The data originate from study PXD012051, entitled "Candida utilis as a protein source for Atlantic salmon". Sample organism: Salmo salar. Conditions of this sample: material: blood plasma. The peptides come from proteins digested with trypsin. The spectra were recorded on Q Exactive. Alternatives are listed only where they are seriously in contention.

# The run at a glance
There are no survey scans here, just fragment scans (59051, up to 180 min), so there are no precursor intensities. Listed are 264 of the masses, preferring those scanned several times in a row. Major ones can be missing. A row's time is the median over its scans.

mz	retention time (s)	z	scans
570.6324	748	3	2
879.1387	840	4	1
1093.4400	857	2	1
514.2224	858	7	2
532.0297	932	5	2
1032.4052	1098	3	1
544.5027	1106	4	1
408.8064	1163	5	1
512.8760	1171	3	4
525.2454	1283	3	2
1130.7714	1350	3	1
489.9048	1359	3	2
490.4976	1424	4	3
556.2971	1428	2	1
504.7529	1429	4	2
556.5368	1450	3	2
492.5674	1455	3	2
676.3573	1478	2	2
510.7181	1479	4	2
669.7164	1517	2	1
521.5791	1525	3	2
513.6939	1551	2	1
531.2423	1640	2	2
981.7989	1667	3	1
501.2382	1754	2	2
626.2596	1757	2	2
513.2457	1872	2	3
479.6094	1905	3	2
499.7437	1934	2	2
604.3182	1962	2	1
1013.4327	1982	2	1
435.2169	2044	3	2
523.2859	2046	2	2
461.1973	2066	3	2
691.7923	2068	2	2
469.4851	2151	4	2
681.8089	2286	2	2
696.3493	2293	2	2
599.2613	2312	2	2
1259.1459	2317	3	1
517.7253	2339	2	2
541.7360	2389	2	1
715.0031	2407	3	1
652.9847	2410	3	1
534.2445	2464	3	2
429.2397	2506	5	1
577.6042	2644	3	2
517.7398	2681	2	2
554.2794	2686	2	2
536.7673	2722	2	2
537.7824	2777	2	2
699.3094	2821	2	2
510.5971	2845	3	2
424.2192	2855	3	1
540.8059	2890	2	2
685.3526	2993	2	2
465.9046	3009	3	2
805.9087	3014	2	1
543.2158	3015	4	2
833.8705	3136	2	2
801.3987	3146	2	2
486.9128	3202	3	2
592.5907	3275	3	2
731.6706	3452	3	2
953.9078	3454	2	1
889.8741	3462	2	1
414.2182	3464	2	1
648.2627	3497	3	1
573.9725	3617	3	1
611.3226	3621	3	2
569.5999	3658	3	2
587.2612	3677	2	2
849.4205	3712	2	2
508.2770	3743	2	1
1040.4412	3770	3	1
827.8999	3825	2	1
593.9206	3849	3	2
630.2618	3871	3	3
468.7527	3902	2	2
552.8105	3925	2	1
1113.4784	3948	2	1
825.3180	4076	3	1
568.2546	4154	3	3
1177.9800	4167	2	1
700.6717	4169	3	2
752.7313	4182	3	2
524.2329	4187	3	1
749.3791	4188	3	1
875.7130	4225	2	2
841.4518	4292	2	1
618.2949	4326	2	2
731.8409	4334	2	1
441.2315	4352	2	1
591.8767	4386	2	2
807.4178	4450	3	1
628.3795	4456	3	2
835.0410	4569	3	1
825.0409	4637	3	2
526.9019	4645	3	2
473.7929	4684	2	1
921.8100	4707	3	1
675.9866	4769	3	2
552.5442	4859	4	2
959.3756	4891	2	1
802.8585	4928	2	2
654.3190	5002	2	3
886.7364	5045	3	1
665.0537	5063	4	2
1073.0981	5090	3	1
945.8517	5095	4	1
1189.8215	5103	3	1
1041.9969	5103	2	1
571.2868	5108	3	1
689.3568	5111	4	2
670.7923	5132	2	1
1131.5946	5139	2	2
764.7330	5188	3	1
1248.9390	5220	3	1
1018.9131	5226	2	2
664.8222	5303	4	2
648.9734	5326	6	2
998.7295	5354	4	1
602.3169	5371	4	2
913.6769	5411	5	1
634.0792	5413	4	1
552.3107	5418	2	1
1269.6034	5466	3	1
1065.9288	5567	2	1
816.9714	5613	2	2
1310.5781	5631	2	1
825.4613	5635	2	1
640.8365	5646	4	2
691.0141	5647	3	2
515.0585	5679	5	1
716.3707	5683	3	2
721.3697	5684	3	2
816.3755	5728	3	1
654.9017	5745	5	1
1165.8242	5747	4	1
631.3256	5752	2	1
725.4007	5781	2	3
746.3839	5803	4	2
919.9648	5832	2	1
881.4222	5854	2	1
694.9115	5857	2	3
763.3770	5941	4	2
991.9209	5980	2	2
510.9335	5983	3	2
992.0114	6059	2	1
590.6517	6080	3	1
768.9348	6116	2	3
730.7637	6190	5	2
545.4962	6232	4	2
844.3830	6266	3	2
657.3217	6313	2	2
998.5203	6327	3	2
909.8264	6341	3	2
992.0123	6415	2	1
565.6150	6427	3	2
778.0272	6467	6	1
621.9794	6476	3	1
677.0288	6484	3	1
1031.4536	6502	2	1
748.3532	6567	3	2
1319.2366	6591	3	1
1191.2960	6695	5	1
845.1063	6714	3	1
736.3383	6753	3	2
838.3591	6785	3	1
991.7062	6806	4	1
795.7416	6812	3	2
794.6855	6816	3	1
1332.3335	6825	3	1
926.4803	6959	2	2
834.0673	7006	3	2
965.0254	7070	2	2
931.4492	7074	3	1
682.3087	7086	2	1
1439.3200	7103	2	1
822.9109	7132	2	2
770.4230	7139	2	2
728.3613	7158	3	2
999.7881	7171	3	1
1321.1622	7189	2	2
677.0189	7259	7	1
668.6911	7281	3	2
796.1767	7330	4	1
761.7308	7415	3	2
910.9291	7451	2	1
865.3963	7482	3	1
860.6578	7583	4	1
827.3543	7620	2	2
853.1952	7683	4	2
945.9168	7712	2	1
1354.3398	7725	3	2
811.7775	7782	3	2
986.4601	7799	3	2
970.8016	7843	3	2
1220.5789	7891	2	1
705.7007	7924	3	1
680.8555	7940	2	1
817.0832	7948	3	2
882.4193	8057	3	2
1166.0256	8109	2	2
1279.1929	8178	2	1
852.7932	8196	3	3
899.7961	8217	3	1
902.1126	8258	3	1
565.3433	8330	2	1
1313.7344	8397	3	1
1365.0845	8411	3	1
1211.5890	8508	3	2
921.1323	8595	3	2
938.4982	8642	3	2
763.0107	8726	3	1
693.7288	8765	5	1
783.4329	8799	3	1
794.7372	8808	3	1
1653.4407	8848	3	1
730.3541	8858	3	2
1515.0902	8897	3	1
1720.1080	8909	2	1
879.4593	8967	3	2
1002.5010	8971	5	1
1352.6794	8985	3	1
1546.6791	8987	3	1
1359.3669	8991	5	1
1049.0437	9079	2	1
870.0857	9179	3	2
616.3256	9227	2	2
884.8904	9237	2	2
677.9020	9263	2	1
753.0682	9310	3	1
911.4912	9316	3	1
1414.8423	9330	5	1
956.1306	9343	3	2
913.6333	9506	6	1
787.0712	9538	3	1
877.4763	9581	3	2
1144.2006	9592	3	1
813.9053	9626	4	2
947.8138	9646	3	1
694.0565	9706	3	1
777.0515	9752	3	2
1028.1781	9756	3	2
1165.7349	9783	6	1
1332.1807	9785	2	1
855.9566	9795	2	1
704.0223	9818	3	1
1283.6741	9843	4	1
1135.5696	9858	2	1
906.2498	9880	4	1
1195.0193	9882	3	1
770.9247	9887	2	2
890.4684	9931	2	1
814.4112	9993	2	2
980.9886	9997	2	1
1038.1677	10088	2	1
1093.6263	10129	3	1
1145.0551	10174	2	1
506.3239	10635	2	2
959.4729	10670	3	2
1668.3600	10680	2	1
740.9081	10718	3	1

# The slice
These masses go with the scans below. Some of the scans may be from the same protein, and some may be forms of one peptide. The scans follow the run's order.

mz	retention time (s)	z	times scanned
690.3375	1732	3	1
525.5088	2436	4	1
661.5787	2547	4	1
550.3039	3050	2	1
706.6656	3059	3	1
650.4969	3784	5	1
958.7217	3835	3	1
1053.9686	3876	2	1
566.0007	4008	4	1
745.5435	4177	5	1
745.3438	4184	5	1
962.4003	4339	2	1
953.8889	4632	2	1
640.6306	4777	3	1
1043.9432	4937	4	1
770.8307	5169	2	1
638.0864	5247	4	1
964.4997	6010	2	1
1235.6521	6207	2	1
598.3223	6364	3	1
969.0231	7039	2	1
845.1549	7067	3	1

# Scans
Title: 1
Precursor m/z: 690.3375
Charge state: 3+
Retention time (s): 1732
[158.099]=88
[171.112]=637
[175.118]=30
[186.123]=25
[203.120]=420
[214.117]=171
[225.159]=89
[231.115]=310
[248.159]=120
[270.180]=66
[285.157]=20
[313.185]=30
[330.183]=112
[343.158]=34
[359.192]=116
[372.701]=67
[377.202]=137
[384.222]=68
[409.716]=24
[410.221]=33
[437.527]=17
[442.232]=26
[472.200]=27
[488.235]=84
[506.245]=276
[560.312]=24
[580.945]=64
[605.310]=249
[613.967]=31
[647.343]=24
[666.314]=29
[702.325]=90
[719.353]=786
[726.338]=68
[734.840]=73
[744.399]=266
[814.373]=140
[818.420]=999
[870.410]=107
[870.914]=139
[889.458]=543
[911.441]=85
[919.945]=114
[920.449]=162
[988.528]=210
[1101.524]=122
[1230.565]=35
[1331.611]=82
Top candidate: MVVLGTHTEGGNEPSKQER (secure)
From: Plasminogen (LOC106571394, A0A1S3MAB2)
Interpreted peaks: {"175.118": "y(1)", "203.120": "a(2)", "231.115": "b(2)", "270.180": "VLG internal", "313.185": "PSK internal", "330.183": "b(3)", "372.701": "y(6)++", "560.312": "y(4)", "647.343": "y(5)", "666.314": "y(12)++", "734.840": "y(13)++", "744.399": "y(6)", "870.410": "y(16)++", "870.914": "y(16)++ M+1", "911.441": "y(17)-NH3++", "919.945": "y(17)++", "920.449": "y(17)++ M+1", "1101.524": "y(10)", "1230.565": "y(11)", "1331.611": "y(12)"}

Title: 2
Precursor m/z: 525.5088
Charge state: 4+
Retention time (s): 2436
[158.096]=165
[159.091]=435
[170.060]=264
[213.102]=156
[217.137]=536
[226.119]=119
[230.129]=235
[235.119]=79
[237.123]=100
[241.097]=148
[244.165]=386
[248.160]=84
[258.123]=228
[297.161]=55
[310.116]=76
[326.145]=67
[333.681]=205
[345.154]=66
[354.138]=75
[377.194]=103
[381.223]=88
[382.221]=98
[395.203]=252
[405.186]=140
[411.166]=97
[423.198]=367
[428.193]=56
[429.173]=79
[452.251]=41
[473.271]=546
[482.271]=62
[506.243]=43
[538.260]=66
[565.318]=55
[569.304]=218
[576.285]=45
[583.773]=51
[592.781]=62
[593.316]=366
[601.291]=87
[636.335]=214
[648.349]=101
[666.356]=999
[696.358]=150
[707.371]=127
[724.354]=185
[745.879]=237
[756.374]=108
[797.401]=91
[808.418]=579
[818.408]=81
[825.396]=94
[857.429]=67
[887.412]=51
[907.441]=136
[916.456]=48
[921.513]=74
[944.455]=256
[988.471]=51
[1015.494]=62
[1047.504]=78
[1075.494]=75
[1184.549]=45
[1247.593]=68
Top candidate: WASTYPQRPNMTPSTHPK (secure)
From: Plasminogen (LOC106571394, A0A1S3MAB2)
Interpreted peaks: {"159.091": "imm(W)", "230.129": "a(2)", "244.165": "y(2)", "258.123": "b(2)", "326.145": "STH internal", "333.681": "y(6)++", "345.154": "b(3)", "381.223": "y(3)", "382.221": "PQR internal", "423.198": "PSTH internal", "428.193": "b(4)-H2O", "482.271": "y(4)", "569.304": "y(5)", "592.781": "b(10)-NH3++", "593.316": "PQRPN internal", "601.291": "b(10)++", "648.349": "y(6)-H2O", "666.356": "y(6)", "724.354": "PQRPNM internal", "745.879": "y(13)++", "818.408": "y(14)-H2O++", "1184.549": "b(10)-NH3"}

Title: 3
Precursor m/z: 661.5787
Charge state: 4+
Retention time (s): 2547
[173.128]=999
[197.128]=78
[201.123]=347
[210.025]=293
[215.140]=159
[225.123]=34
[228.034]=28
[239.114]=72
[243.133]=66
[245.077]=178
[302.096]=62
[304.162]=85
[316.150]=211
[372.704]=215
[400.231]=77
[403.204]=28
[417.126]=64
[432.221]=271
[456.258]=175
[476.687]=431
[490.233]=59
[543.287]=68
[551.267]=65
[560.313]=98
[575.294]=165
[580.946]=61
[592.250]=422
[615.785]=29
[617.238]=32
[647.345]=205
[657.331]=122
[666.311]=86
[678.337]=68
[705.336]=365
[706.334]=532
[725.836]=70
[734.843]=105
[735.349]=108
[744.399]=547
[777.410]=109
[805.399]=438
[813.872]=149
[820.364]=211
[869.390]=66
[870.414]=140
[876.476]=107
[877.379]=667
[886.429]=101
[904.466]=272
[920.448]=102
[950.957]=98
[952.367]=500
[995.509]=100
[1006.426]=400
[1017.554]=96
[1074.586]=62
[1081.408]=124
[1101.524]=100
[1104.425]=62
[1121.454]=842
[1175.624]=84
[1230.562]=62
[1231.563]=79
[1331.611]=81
Relative to scan 1, this peptide measures about 574.30 Da heavier. The peaks in common include scan 1's y(6), y(6)++, y(10), y(11), y(12), y(12)++, y(13)++ and y(16)++. Moved by the same mass: scan 1's b(2) to 805.399 (b(7) here), b(3) to 904.466 (b(8) here).
Top candidate: RPSAYMVVLGTHTEGGNEPSKQER (secure)
From: Plasminogen (LOC106571394, A0A1S3MAB2)
Interpreted peaks: {"304.162": "y(2)", "372.704": "y(6)++", "403.204": "b(7)++", "432.221": "y(3)", "490.233": "y(13)+++", "543.287": "y(4)-NH3", "551.267": "y(10)++", "560.313": "y(4)", "575.294": "b(5)", "615.785": "y(11)++", "647.345": "y(5)", "657.331": "prec-NH3++++", "666.311": "y(12)++", "678.337": "a(6)", "706.334": "b(6)", "725.836": "y(13)-H2O++", "734.843": "y(13)++", "735.349": "y(13)++ M+1", "744.399": "y(6)", "777.410": "a(7)", "805.399": "b(7)", "813.872": "y(15)++", "870.414": "y(16)++", "876.476": "a(8)", "904.466": "b(8)", "1017.554": "b(9)", "1074.586": "b(10)", "1101.524": "y(10)", "1175.624": "b(11)", "1230.562": "y(11)", "1231.563": "y(11) M+1", "1331.611": "y(12)"}
Likely also present: SLDEGDIC(+57.02)QER, charge 2, m/z 661.29; its peaks: b(2) 201.123, b(3) 316.150, y(4) 592.250, b(6) 617.238, y(5) 705.336, y(6) 820.364, y(7) 877.379, y(8) 1006.426, y(9) 1121.454

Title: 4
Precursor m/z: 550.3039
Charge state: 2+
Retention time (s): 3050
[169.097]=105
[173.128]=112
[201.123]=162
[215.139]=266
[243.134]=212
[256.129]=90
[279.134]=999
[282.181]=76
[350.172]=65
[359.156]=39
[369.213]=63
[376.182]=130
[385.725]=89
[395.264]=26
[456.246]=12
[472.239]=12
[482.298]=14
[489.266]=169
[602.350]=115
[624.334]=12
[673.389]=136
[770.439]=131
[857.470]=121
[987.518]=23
Top candidate: LESPAIINDK (secure)
From: Plasminogen (LOC106571394, A0A1S3MAB2)
Interpreted peaks: {"169.097": "PA internal", "215.139": "a(2)", "243.134": "b(2)", "256.129": "SPA internal", "282.181": "PAI internal", "359.156": "y(3)-NH3", "369.213": "SPAI internal", "376.182": "y(3)", "385.725": "y(7)++", "395.264": "PAII internal", "456.246": "IIND internal", "472.239": "y(4)-NH3", "489.266": "y(4)", "602.350": "y(5)", "624.334": "PAIIND internal", "673.389": "y(6)", "770.439": "y(7)", "857.470": "y(8)"}

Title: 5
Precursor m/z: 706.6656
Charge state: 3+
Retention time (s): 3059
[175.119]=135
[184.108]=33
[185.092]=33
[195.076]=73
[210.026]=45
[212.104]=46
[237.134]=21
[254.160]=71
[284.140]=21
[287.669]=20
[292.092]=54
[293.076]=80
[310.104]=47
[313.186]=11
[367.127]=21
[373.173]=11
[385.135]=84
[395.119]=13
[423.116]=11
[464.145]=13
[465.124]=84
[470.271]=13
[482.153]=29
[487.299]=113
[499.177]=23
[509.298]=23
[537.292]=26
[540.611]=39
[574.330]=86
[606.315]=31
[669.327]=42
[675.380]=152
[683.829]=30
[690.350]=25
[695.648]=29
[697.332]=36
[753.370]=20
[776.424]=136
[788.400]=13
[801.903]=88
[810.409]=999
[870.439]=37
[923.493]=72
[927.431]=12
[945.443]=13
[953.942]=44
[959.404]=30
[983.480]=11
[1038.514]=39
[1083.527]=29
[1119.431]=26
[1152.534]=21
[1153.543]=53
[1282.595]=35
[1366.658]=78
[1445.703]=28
Top candidate: NPDGDPRPWC(+57.02)FTTSPSKR (secure)
From: Plasminogen (LOC106571394, A0A1S3MAB2)
Interpreted peaks: {"175.119": "y(1)", "184.108": "a(2)", "185.092": "SP internal", "195.076": "b(2)-NH3", "212.104": "b(2)", "254.160": "PR internal", "284.140": "PW internal", "287.669": "y(5)++", "310.104": "b(3)-NH3", "313.186": "PSK internal", "367.127": "b(4)-NH3", "373.173": "TSPS internal", "385.135": "PDGD internal", "470.271": "y(4)-NH3", "482.153": "b(5)-NH3", "487.299": "y(4)", "499.177": "b(5)", "537.292": "PRPW internal", "574.330": "y(5)", "675.380": "y(6)", "683.829": "y(11)++", "753.370": "y(12)-NH3++", "776.424": "y(7)", "801.903": "y(13)-NH3++", "810.409": "y(13)++", "923.493": "y(8)", "945.443": "y(16)-NH3++", "953.942": "y(16)++", "1083.527": "y(9)", "1366.658": "y(11)"}

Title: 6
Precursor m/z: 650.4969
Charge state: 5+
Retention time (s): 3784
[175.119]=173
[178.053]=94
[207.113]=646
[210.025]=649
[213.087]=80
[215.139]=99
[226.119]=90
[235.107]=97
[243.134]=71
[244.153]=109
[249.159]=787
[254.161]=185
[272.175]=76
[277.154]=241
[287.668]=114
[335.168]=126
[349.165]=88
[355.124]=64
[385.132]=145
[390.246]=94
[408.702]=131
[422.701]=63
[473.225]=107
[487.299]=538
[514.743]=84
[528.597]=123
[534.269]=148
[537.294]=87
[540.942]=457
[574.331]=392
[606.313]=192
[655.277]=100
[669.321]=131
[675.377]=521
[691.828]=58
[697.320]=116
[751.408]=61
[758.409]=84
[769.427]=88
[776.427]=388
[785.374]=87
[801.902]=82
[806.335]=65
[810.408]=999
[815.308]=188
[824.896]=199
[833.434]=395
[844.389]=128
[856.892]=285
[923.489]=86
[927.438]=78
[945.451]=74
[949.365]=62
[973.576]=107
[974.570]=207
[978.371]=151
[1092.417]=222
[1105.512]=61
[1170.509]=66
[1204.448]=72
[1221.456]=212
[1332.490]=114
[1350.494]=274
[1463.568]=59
Top candidate: YLEENYC(+57.02)RNPDGDPRPWC(+57.02)FTTSPSKR via the M+3 peak (favoured); YLEEN(+0.98)YC(+57.02)RNPDGDPRPWC(+57.02)FTTSPSKR via the M+2 peak (outside chance); YLEENYC(+57.02)RN(+0.98)PDGDPRPWC(+57.02)FTTSPSKR via the M+2 peak (outside chance)
Either deamidation, or the instrument picked a heavier isotope.
From: Plasminogen (LOC106571394, A0A1S3MAB2)
Interpreted peaks, assuming the first: {"175.119": "y(1)", "244.153": "y(4)++", "249.159": "a(2)", "277.154": "b(2)", "287.668": "y(5)++", "390.246": "y(3)", "487.299": "y(4)", "537.294": "PRPW internal", "574.331": "y(5)", "675.377": "y(6)", "697.320": "PRPWC(+57.02) internal", "758.409": "y(7)-H2O", "776.427": "y(7)", "801.902": "y(13)-NH3++", "810.408": "y(13)++", "844.389": "PRPWC(+57.02)F internal", "923.489": "y(8)"}

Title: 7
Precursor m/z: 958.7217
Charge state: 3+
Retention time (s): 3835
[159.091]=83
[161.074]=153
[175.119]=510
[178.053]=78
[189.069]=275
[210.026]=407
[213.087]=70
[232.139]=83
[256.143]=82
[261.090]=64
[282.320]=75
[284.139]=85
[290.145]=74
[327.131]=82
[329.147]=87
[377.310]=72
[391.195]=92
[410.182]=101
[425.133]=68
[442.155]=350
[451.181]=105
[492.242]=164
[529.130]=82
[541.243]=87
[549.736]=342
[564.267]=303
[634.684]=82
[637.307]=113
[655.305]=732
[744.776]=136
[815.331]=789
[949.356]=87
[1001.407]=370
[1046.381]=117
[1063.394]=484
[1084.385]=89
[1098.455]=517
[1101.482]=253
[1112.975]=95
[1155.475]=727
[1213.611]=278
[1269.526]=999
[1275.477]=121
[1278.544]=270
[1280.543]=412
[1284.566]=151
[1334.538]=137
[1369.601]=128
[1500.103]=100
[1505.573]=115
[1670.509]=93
Top candidate: GMESNNC(+57.02)RNPDNDVNGPWC(+57.02)YTTDR via the M+2 peak (probable)
From: Plasminogen (LOC106571394, A0A1S3MAB2)
Interpreted peaks: {"159.091": "imm(W)", "161.074": "a(2)", "175.119": "y(1)", "189.069": "b(2)", "213.087": "PD internal", "256.143": "PW-CO internal", "261.090": "ME internal", "284.139": "PW internal", "290.145": "y(2)", "327.131": "NPD internal", "329.147": "NDV internal", "391.195": "y(3)", "442.155": "PDND internal", "492.242": "y(4)", "549.736": "y(8)++", "655.305": "y(5)", "815.331": "y(6)", "949.356": "b(8)", "1001.407": "y(7)", "1046.381": "b(9)-NH3", "1063.394": "b(9)", "1098.455": "y(8)", "1155.475": "y(9)", "1269.526": "y(10)", "1275.477": "b(11)"}

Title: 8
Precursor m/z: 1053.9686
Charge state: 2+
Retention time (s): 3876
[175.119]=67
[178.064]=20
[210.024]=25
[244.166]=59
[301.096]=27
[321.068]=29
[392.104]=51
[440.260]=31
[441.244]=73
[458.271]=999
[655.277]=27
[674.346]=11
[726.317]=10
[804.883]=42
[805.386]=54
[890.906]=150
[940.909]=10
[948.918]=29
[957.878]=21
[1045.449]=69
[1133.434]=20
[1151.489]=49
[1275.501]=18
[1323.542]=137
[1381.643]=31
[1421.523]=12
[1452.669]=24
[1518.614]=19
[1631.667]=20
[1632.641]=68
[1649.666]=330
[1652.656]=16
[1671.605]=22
Top candidate: NPDGDRAPWC(+57.02)YTTDPSVR (probable)
From: Plasminogen (LOC106571394, A0A1S3MAB2)
Interpreted peaks: {"175.119": "y(1)", "440.260": "y(4)-H2O", "441.244": "y(4)-NH3", "458.271": "y(4)", "655.277": "b(6)", "674.346": "y(6)", "726.317": "b(7)", "804.883": "y(13)++", "805.386": "y(13)++ M+1", "890.906": "y(15)++", "1045.449": "prec-NH3++", "1452.669": "y(12)", "1631.667": "b(14)-H2O", "1632.641": "b(14)-NH3", "1649.666": "b(14)"}

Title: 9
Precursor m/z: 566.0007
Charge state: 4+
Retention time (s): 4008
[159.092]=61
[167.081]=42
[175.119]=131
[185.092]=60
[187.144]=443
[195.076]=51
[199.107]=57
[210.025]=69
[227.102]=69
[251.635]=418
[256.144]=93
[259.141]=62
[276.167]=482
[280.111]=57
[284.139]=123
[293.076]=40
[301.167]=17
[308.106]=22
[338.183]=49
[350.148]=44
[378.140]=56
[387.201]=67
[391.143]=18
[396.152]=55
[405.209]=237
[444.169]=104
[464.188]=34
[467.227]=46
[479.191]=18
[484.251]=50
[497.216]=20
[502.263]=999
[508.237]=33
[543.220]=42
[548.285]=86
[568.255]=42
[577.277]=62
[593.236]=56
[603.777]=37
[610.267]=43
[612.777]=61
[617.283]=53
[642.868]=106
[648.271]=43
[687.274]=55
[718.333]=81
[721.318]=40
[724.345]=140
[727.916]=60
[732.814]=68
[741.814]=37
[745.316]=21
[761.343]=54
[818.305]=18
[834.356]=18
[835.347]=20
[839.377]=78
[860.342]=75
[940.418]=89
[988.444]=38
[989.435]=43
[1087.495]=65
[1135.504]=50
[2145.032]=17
Top candidate: NPDHEKMPWC(+57.02)FTTDPETR (secure)
From: Plasminogen (LOC106571394, A0A1S3MAB2)
Interpreted peaks: {"159.092": "imm(W)", "175.119": "y(1)", "195.076": "b(2)-NH3", "199.107": "PE-CO internal", "227.102": "PE internal", "251.635": "y(4)++", "256.144": "PW-CO internal", "259.141": "y(2)-NH3", "276.167": "y(2)", "280.111": "C(+57.02)F-CO internal", "284.139": "PW internal", "308.106": "C(+57.02)F internal", "350.148": "PDH internal", "387.201": "y(3)-H2O", "405.209": "y(3)", "444.169": "PWC(+57.02) internal", "464.188": "b(4)", "479.191": "PDHE internal", "484.251": "y(4)-H2O", "502.263": "y(4)", "568.255": "b(9)++", "593.236": "b(5)", "617.283": "y(5)", "648.271": "b(10)++", "718.333": "y(6)", "721.318": "b(6)", "834.356": "b(7)-H2O", "835.347": "b(7)-NH3", "1135.504": "b(9)"}
Likely also present: GDSGGALFKDYDEYR, charge 3, m/z 564.92; its peaks: y(2) 338.183, y(3) 467.227, y(5) 745.316, y(6) 860.342, y(7) 988.444

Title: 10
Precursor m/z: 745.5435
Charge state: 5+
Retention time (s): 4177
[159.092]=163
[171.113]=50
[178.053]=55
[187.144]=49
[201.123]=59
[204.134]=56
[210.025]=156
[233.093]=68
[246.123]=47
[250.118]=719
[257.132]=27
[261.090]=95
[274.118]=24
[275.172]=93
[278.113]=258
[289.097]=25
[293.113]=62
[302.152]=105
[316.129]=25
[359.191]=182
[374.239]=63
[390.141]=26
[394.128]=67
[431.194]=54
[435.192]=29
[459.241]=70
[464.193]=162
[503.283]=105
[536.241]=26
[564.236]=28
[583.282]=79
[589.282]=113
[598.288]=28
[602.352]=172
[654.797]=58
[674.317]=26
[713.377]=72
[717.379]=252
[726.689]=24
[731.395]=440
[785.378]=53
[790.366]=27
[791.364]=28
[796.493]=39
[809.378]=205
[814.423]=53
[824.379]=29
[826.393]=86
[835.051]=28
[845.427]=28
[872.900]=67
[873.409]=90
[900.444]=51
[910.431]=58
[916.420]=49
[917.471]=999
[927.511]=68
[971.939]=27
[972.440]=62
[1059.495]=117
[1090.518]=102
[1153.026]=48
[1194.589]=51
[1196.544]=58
Top candidate: GPTSMTVLGVTC(+57.02)QSWSAQSPHQHTSFTPESHPDK via the M+1 peak (uncertain); GPTSMTVLGVTC(+57.02)QSWSAQ(+0.98)SPHQHTSFTPESHPDK (outside chance); GPTSMTVLGVTC(+57.02)Q(+0.98)SWSAQSPHQHTSFTPESHPDK (outside chance)
From: Plasminogen (LOC106571394, A0A1S3MAB2)
Interpreted peaks, assuming the first: {"159.092": "imm(W)", "359.191": "y(3)", "583.282": "y(5)", "674.317": "b(7)", "791.364": "y(7)-H2O", "809.378": "y(7)", "824.379": "y(14)++", "872.900": "y(15)++", "873.409": "y(15)++ M+1", "910.431": "y(8)", "916.420": "y(16)++", "971.939": "y(17)-NH3++", "972.440": "y(17)-NH3++ M+1"}

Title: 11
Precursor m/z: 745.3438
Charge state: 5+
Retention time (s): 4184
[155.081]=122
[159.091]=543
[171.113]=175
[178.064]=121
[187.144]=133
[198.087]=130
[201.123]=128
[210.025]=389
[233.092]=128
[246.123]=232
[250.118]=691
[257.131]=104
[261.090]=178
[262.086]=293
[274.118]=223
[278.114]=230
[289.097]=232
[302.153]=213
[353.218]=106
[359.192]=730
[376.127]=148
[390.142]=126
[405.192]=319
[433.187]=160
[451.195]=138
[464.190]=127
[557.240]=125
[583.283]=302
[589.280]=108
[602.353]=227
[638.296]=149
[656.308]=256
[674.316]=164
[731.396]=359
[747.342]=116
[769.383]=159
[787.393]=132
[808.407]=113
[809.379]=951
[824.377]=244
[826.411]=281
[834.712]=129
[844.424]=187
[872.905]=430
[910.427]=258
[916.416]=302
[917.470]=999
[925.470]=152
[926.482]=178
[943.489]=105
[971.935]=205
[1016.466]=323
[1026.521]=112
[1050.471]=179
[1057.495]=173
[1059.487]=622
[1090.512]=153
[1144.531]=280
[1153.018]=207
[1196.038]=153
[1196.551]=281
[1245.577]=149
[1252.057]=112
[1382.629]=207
Top candidate: GPTSMTVLGVTC(+57.02)QSWSAQSPHQHTSFTPESHPDK (secure)
From: Plasminogen (LOC106571394, A0A1S3MAB2)
Interpreted peaks: {"155.081": "b(2)", "159.091": "imm(W)", "171.113": "LG internal", "201.123": "TV internal", "246.123": "SW-CO internal", "262.086": "TC(+57.02) internal", "274.118": "SW internal", "289.097": "C(+57.02)Q internal", "359.192": "y(3)", "376.127": "C(+57.02)QS internal", "390.142": "TC(+57.02)Q internal", "405.192": "y(7)++", "451.195": "PESH internal", "557.240": "b(6)-H2O", "583.283": "y(5)", "656.308": "b(7)-H2O", "674.316": "b(7)", "747.342": "y(13)-NH3++", "769.383": "b(8)-H2O", "787.393": "b(8)", "809.379": "y(7)", "824.377": "y(14)++", "826.411": "b(9)-H2O", "844.424": "b(9)", "872.905": "y(15)++", "910.427": "y(8)", "916.416": "y(16)++", "925.470": "b(10)-H2O", "943.489": "b(10)", "971.935": "y(17)-NH3++", "1026.521": "b(11)-H2O", "1050.471": "y(19)-H2O++", "1057.495": "y(9)", "1059.487": "y(19)++", "1144.531": "y(10)", "1196.038": "y(21)++", "1245.577": "y(11)", "1382.629": "y(12)"}

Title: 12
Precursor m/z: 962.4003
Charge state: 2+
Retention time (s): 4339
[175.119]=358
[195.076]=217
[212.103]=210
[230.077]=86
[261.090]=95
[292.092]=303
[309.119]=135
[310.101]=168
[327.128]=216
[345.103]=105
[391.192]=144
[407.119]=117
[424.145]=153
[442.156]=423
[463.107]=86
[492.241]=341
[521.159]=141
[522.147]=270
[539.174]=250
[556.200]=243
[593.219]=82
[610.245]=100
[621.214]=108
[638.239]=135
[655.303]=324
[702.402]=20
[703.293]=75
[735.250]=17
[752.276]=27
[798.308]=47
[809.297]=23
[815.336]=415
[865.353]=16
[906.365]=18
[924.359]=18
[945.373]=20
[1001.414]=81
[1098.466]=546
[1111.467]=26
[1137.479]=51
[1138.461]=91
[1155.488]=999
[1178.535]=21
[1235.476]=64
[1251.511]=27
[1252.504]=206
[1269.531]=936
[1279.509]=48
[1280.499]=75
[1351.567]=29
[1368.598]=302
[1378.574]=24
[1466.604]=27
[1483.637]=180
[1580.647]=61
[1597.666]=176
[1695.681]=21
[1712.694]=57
Top candidate: NPDNDVNGPWC(+57.02)YTTDR (secure)
From: Plasminogen (LOC106571394, A0A1S3MAB2)
Interpreted peaks: {"175.119": "y(1)", "195.076": "b(2)-NH3", "212.103": "b(2)", "230.077": "DN internal", "309.119": "b(3)-H2O", "310.101": "b(3)-NH3", "327.128": "b(3)", "345.103": "DND internal", "391.192": "y(3)", "424.145": "b(4)-NH3", "442.156": "PDND internal", "492.241": "y(4)", "539.174": "b(5)-NH3", "556.200": "b(5)", "638.239": "b(6)-NH3", "655.303": "y(5)", "798.308": "y(6)-NH3", "815.336": "y(6)", "906.365": "b(9)-NH3", "1001.414": "y(7)", "1098.466": "y(8)", "1137.479": "y(9)-H2O", "1138.461": "y(9)-NH3", "1155.488": "y(9)", "1251.511": "y(10)-H2O", "1252.504": "y(10)-NH3", "1269.531": "y(10)", "1351.567": "y(11)-NH3", "1368.598": "y(11)", "1466.604": "y(12)-NH3", "1483.637": "y(12)", "1580.647": "y(13)-NH3", "1597.666": "y(13)", "1695.681": "y(14)-NH3", "1712.694": "y(14)"}

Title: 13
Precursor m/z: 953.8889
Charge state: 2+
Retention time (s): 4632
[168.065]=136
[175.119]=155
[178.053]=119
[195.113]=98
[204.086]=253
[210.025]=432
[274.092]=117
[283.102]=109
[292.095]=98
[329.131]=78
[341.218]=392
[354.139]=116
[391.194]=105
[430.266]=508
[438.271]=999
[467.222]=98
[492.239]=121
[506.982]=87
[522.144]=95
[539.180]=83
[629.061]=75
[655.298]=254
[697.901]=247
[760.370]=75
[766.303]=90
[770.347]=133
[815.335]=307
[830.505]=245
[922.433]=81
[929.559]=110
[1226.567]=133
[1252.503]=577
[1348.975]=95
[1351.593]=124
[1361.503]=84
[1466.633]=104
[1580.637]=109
Compared with scan 12, the neutral mass is about 17.02 Da lighter. The peaks in common include scan 12's y(1), y(3), y(4), y(5) and y(6). Shifted by that mass: that scan's y(10) to 1252.503, y(11) to 1351.593, y(13) to 1580.637.
Top candidate: NPDNDVN(-17.03)GPWC(+57.02)YTTDR (favoured)
From: Plasminogen (LOC106571394, A0A1S3MAB2), if the peptide is right
Interpreted peaks: {"175.119": "y(1)", "391.194": "y(3)", "492.239": "y(4)", "539.180": "b(5)-NH3", "655.298": "y(5)", "815.335": "y(6)", "1252.503": "y(10)", "1351.593": "y(11)", "1580.637": "y(13)"}

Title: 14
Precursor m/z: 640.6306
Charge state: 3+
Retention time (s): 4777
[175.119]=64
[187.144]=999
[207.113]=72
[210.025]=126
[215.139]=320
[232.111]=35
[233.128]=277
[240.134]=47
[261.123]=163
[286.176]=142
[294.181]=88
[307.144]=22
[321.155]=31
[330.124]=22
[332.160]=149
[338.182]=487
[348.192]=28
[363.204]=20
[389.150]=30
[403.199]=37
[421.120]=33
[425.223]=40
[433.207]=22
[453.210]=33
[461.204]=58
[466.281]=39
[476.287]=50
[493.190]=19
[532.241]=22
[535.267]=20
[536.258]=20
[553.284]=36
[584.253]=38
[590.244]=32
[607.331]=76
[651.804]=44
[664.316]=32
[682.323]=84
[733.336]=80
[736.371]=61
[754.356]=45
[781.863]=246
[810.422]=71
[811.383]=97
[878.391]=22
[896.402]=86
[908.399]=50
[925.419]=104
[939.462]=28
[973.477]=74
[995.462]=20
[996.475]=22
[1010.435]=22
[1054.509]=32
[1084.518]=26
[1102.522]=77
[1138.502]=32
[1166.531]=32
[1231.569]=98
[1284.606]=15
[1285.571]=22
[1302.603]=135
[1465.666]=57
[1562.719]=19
Top candidate: KAYLMEC(+57.02)VNGIGMDYR (secure)
From: Plasminogen (LOC106571394, A0A1S3MAB2)
Interpreted peaks: {"175.119": "y(1)", "321.155": "y(2)-NH3", "338.182": "y(2)", "348.192": "AYL internal", "363.204": "b(3)", "389.150": "EC(+57.02)V internal", "421.120": "MEC(+57.02) internal", "453.210": "y(3)", "476.287": "b(4)", "584.253": "y(4)", "607.331": "b(5)", "736.371": "b(6)", "754.356": "y(6)", "811.383": "y(7)", "878.391": "b(7)-H2O", "896.402": "b(7)", "908.399": "y(8)-NH3", "925.419": "y(8)", "995.462": "b(8)", "1166.531": "b(10)"}
Likely also present: TLAAPYAEEYKEQMFK, charge 3, m/z 640.31; its peaks: b(2) 215.139, b(3) 286.176, y(2) 294.181, y(3) 425.223, y(4) 553.284, y(5) 682.323, y(6) 810.422, y(7) 973.477, y(8) 1102.522, y(9) 1231.569, y(10) 1302.603, y(11) 1465.666, y(12) 1562.719

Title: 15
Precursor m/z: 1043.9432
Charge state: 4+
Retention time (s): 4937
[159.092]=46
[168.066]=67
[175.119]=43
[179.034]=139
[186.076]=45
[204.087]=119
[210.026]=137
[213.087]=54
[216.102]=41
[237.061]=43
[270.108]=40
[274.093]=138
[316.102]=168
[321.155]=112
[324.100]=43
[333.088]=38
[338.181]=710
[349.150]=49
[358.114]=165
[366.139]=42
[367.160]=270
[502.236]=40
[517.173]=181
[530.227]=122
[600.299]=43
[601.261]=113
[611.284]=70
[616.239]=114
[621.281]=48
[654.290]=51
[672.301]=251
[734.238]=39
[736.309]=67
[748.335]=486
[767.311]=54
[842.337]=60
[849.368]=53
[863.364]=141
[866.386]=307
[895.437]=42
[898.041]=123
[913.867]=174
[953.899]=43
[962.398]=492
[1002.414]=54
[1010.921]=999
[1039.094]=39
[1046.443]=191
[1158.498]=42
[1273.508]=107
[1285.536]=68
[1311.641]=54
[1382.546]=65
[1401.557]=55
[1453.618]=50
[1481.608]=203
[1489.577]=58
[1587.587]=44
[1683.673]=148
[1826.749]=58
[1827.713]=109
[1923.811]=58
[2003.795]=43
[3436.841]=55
Top candidate: WEYC(+57.02)KVPSC(+57.02)GDVPGPDYAAPPPAEEDC(+57.02)YVDHGTDYR (probable)
From: Plasminogen (LOC106571394, A0A1S3MAB2)
Interpreted peaks: {"159.092": "imm(W)", "175.119": "y(1)", "213.087": "PD internal", "270.108": "GPD internal", "321.155": "y(2)-NH3", "324.100": "YC(+57.02) internal", "333.088": "C(+57.02)GD internal", "338.181": "y(2)", "367.160": "PGPD internal", "517.173": "PSC(+57.02)GD internal", "530.227": "PGPDY internal", "601.261": "PGPDYA internal", "611.284": "y(5)", "616.239": "PSC(+57.02)GDV internal", "748.335": "y(6)", "767.311": "b(5)", "849.368": "b(6)-NH3", "863.364": "y(7)", "866.386": "b(6)", "898.041": "y(24)+++", "913.867": "y(15)++", "953.899": "y(16)-NH3++", "962.398": "y(16)++", "1002.414": "y(17)-NH3++", "1010.921": "y(17)++", "1046.443": "y(18)++", "1285.536": "y(10)", "1382.546": "b(11)", "1453.618": "y(26)++", "1481.608": "b(12)", "1826.749": "y(15)", "1923.811": "y(16)", "2003.795": "y(17)-NH3"}

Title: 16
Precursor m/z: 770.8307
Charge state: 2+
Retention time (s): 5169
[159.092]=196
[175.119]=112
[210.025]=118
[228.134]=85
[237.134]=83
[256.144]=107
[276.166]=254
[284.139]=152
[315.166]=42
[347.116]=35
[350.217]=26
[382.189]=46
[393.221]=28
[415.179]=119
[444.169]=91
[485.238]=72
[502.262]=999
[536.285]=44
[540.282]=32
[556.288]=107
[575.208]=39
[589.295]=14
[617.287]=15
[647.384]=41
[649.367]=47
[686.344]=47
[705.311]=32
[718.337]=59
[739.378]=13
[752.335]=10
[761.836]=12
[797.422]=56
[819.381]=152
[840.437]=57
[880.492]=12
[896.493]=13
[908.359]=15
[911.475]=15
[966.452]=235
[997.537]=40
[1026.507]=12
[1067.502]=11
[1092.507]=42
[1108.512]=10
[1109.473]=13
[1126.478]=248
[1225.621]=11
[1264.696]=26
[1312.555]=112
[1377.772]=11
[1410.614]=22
Against scan 9, the neutral mass is about 720.33 Da lighter. Recurring here: scan 9's y(1), y(2), y(4), y(5) and y(6). Shifted by that mass: scan 9's b(9) to 415.179 (b(3) here).
Top candidate: MPWC(+57.02)FTTDPETR (secure)
From: Plasminogen (LOC106571394, A0A1S3MAB2)
Interpreted peaks: {"159.092": "imm(W)", "175.119": "y(1)", "256.144": "PW-CO internal", "276.166": "y(2)", "284.139": "PW internal", "347.116": "WC(+57.02) internal", "415.179": "b(3)", "444.169": "PWC(+57.02) internal", "485.238": "y(4)-NH3", "502.262": "y(4)", "575.208": "b(4)", "617.287": "y(5)", "705.311": "y(11)++", "718.337": "y(6)", "819.381": "y(7)", "966.452": "y(8)", "1126.478": "y(9)", "1312.555": "y(10)"}

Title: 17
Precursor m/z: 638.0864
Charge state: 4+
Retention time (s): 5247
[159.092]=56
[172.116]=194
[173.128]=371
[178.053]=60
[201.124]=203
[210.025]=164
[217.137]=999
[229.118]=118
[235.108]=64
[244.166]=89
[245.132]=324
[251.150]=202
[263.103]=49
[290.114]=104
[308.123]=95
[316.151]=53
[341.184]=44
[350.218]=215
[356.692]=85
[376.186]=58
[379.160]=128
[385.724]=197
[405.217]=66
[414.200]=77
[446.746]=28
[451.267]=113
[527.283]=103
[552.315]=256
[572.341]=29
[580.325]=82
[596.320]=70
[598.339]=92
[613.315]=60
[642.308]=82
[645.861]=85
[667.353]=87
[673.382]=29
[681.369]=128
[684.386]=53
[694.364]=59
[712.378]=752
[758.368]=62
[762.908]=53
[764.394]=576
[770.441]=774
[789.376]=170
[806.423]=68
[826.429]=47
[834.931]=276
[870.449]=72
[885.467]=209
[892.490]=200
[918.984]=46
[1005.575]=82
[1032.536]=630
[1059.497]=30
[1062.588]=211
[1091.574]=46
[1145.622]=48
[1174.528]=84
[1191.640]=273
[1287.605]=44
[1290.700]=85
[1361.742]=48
Top candidate: IHVTFNPAGSYAVEGLKPDTLYR via the M+1 peak (secure)
From: Receptor-type tyrosine-protein phosphatase F (LOC106569653, A0ABM3CV27)
Interpreted peaks: {"173.128": "VT-CO internal", "201.124": "VT internal", "229.118": "VE internal", "235.108": "YA internal", "251.150": "b(2)", "290.114": "GSY-H2O internal", "308.123": "GSY internal", "341.184": "KPD internal", "350.218": "b(3)", "356.692": "b(6)++", "379.160": "AGSY internal", "405.217": "b(7)++", "446.746": "y(7)++", "451.267": "b(4)", "552.315": "y(4)", "580.325": "b(5)-H2O", "596.320": "y(10)++", "598.339": "b(5)", "645.861": "y(11)++", "681.369": "y(12)++", "684.386": "a(6)", "694.364": "b(6)-H2O", "712.378": "b(6)", "762.908": "y(13)++", "764.394": "y(6)", "806.423": "y(14)++", "826.429": "y(15)-NH3++", "834.931": "y(15)++", "870.449": "y(16)++", "892.490": "y(7)", "918.984": "y(17)++", "1005.575": "y(8)", "1062.588": "y(9)", "1191.640": "y(10)", "1290.700": "y(11)", "1361.742": "y(12)"}

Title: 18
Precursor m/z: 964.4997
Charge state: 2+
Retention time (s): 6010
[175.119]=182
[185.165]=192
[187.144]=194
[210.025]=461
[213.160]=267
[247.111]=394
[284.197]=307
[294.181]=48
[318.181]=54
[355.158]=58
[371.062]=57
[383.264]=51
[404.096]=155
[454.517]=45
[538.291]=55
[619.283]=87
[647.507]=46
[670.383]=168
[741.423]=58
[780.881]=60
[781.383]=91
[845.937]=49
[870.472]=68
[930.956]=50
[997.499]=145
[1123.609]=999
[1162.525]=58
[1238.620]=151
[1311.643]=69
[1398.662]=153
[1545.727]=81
Top candidate: VLAVFC(+57.02)DPVE(+57.02)APVVAER (uncertain)
From: Kininogen (LOC106584303, A0A1S3PBB7), if the peptide is right
Interpreted peaks: {"175.119": "y(1)", "185.165": "a(2)", "213.160": "b(2)", "284.197": "b(3)", "318.181": "AVF internal", "355.158": "E(+57.02)AP internal", "383.264": "b(4)", "670.383": "y(6)", "741.423": "y(7)", "1123.609": "y(10)", "1238.620": "y(11)", "1398.662": "y(12)", "1545.727": "y(13)"}

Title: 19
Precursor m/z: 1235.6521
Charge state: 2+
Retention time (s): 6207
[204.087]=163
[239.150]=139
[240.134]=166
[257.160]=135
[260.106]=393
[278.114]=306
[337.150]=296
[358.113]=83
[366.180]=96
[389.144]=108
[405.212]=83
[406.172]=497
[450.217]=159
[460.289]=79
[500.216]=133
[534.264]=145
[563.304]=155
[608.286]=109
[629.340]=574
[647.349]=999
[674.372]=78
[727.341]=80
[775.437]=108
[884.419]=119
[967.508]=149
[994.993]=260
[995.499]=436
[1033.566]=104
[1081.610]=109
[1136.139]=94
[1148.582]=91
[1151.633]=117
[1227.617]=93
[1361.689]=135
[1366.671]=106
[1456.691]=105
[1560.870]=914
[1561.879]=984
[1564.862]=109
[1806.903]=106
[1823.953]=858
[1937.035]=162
Top candidate: YNQKLPYGNQLALYQILESSK (probable)
From: Kininogen (LOC106584303, A0A1S3PBB7)
Interpreted peaks: {"257.160": "QK internal", "260.106": "b(2)-H2O", "278.114": "b(2)", "389.144": "b(3)-NH3", "405.212": "LYQ internal", "406.172": "b(3)", "450.217": "y(4)", "534.264": "b(4)", "563.304": "y(5)", "629.340": "b(5)-H2O", "647.349": "b(5)", "967.508": "y(8)", "1151.633": "y(10)", "1823.953": "y(16)", "1937.035": "y(17)"}

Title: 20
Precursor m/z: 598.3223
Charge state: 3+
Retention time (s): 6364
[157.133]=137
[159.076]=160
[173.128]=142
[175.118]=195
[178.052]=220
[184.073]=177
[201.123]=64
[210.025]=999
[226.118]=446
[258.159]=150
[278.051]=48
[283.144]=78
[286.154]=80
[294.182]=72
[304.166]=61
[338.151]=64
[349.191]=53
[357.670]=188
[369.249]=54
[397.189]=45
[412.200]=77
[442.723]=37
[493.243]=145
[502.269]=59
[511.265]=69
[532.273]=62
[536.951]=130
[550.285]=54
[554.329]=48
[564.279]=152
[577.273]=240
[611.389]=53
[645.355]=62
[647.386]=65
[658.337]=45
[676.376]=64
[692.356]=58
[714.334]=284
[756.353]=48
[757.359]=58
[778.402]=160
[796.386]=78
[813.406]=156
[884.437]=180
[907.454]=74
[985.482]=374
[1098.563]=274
Top candidate: IAPQWVLTAVHC(+57.02)LER (secure)
From: Plasminogen (LOC106571394, A0A1S3MAB2)
Interpreted peaks: {"157.133": "a(2)", "175.118": "y(1)", "286.154": "y(2)-H2O", "304.166": "y(2)", "357.670": "y(5)++", "442.723": "y(7)++", "493.243": "y(8)++", "511.265": "PQWV internal", "577.273": "y(4)", "692.356": "y(11)++", "714.334": "y(5)", "796.386": "y(6)-NH3", "813.406": "y(6)", "884.437": "y(7)", "985.482": "y(8)", "1098.563": "y(9)"}

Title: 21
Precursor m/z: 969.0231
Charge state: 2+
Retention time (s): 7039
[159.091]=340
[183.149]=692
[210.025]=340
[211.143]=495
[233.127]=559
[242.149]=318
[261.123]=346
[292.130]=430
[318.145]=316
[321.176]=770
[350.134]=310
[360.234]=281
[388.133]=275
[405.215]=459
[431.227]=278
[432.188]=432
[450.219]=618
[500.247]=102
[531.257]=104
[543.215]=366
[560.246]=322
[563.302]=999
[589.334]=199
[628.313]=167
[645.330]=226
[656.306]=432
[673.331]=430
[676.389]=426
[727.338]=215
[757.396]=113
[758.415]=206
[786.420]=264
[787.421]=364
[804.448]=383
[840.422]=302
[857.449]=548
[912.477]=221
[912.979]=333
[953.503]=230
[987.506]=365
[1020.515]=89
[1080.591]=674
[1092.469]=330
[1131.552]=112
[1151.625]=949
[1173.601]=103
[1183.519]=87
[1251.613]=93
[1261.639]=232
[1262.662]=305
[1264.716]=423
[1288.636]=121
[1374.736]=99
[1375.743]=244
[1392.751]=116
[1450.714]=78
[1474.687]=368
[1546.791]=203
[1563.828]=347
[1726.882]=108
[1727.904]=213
Relative to scan 19, the neutral mass is about 533.26 Da lighter. The peaks in common include scan 19's y(4), y(5) and y(10).
Top candidate: LPYGNQLALYQILESSK (secure)
From: Kininogen (LOC106584303, A0A1S3PBB7)
Interpreted peaks: {"183.149": "a(2)", "211.143": "b(2)", "233.127": "PY-CO internal", "242.149": "QL internal", "261.123": "PY internal", "292.130": "YQ internal", "318.145": "PYG internal", "321.176": "y(3)", "405.215": "LYQ internal", "431.227": "b(4)", "432.188": "PYGN internal", "450.219": "y(4)", "560.246": "PYGNQ internal", "563.302": "y(5)", "645.330": "a(6)", "656.306": "b(6)-NH3", "673.331": "b(6)", "676.389": "y(6)", "758.415": "a(7)", "786.420": "b(7)", "787.421": "y(7)-NH3", "804.448": "y(7)", "840.422": "b(8)-NH3", "857.449": "b(8)", "912.477": "y(16)++", "912.979": "y(16)++ M+1", "953.503": "b(9)-NH3", "1080.591": "y(9)", "1151.625": "y(10)", "1261.639": "b(11)", "1264.716": "y(11)", "1374.736": "b(12)", "1375.743": "y(12)-NH3", "1392.751": "y(12)", "1546.791": "y(14)-NH3", "1563.828": "y(14)", "1726.882": "y(15)"}

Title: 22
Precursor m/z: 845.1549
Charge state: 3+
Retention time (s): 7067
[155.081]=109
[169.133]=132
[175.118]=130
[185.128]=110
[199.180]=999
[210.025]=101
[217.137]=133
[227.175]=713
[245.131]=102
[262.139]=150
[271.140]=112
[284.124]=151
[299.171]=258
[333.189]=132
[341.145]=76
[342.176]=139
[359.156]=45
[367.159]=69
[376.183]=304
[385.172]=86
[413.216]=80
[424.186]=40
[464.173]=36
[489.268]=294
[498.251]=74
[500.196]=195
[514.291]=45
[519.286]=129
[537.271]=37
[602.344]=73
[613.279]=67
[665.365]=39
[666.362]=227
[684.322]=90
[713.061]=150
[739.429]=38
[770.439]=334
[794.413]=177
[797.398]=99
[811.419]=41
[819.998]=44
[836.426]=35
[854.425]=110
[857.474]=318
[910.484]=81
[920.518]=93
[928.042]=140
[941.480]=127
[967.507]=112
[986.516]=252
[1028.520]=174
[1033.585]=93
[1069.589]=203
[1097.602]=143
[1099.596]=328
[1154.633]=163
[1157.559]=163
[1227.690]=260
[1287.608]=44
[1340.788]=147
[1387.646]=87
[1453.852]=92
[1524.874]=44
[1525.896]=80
Against scan 4, this peptide measures about 1433.85 Da heavier. Recurring here: that scan's y(3), y(4), y(5), y(7) and y(8).
Top candidate: LILGPGETDIALLKLESPAIINDK (secure)
From: Plasminogen (LOC106571394, A0A1S3MAB2)
Interpreted peaks: {"155.081": "GP internal", "185.128": "IA internal", "199.180": "a(2)", "227.175": "b(2)", "262.139": "y(2)", "284.124": "PGE internal", "341.145": "GPGE internal", "359.156": "y(3)-NH3", "376.183": "y(3)", "385.172": "PGET internal", "489.268": "y(4)", "500.196": "PGETD internal", "602.344": "y(5)", "613.279": "PGETDI internal", "770.439": "y(7)", "857.474": "y(8)", "986.516": "y(9)", "1097.602": "y(21)++", "1099.596": "y(10)", "1227.690": "y(11)", "1340.788": "y(12)", "1453.852": "y(13)", "1524.874": "y(14)"}

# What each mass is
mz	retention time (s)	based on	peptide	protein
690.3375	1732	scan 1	MVVLGTHTEGGNEPSKQER	Plasminogen (A0A1S3MAB2)
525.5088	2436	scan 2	WASTYPQRPNMTPSTHPK	Plasminogen (A0A1S3MAB2)
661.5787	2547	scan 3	RPSAYMVVLGTHTEGGNEPSKQER	Plasminogen (A0A1S3MAB2)
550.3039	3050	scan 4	LESPAIINDK	Plasminogen (A0A1S3MAB2)
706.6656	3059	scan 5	NPDGDPRPWC(+57.02)FTTSPSKR	Plasminogen (A0A1S3MAB2)
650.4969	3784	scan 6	YLEENYC(+57.02)RNPDGDPRPWC(+57.02)FTTSPSKR via the M+3 peak (uncertain)	Plasminogen (A0A1S3MAB2)
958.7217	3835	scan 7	GMESNNC(+57.02)RNPDNDVNGPWC(+57.02)YTTDR via the M+2 peak	Plasminogen (A0A1S3MAB2)
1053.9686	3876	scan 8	NPDGDRAPWC(+57.02)YTTDPSVR	Plasminogen (A0A1S3MAB2)
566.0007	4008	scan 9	NPDHEKMPWC(+57.02)FTTDPETR	Plasminogen (A0A1S3MAB2)
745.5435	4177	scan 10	GPTSMTVLGVTC(+57.02)QSWSAQSPHQHTSFTPESHPDK via the M+1 peak (modification uncertain)	Plasminogen (A0A1S3MAB2)
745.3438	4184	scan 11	GPTSMTVLGVTC(+57.02)QSWSAQSPHQHTSFTPESHPDK	Plasminogen (A0A1S3MAB2)
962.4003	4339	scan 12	NPDNDVNGPWC(+57.02)YTTDR	Plasminogen (A0A1S3MAB2)
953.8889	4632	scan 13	NPDNDVN(-17.03)GPWC(+57.02)YTTDR (uncertain)	Plasminogen (A0A1S3MAB2), if the peptide is right
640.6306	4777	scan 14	KAYLMEC(+57.02)VNGIGMDYR	Plasminogen (A0A1S3MAB2)
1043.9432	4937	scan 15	WEYC(+57.02)KVPSC(+57.02)GDVPGPDYAAPPPAEEDC(+57.02)YVDHGTDYR	Plasminogen (A0A1S3MAB2)
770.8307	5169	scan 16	MPWC(+57.02)FTTDPETR	Plasminogen (A0A1S3MAB2)
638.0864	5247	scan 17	IHVTFNPAGSYAVEGLKPDTLYR via the M+1 peak	Receptor-type tyrosine-protein phosphatase F (A0ABM3CV27)
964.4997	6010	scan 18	VLAVFC(+57.02)DPVE(+57.02)APVVAER (uncertain)	LOC106584303, if the peptide is right
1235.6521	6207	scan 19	YNQKLPYGNQLALYQILESSK	LOC106584303
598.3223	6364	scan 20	IAPQWVLTAVHC(+57.02)LER	Plasminogen (A0A1S3MAB2)
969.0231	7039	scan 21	LPYGNQLALYQILESSK	LOC106584303
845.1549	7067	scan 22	LILGPGETDIALLKLESPAIINDK	Plasminogen (A0A1S3MAB2)

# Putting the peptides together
- Scans 1, 2, 3, 4, 5, 6, 7, 8, 9, 10, 11, 12, 14, 15, 16, 20 and 22: 16 peptides of Plasminogen (LOC106571394, A0A1S3MAB2). These scans cover residues 97-112, 127-144, 228-253, 326-379, 421-438, 488-545, 607-621, 624-647 and 652-675 of its 806 residues. Scan 13 may belong here too.
- Scans 19 and 21: 2 peptides of Kininogen (LOC106584303, A0A1S3PBB7). These scans cover residues 51-71 of its 375 residues. Scan 18 may belong here too.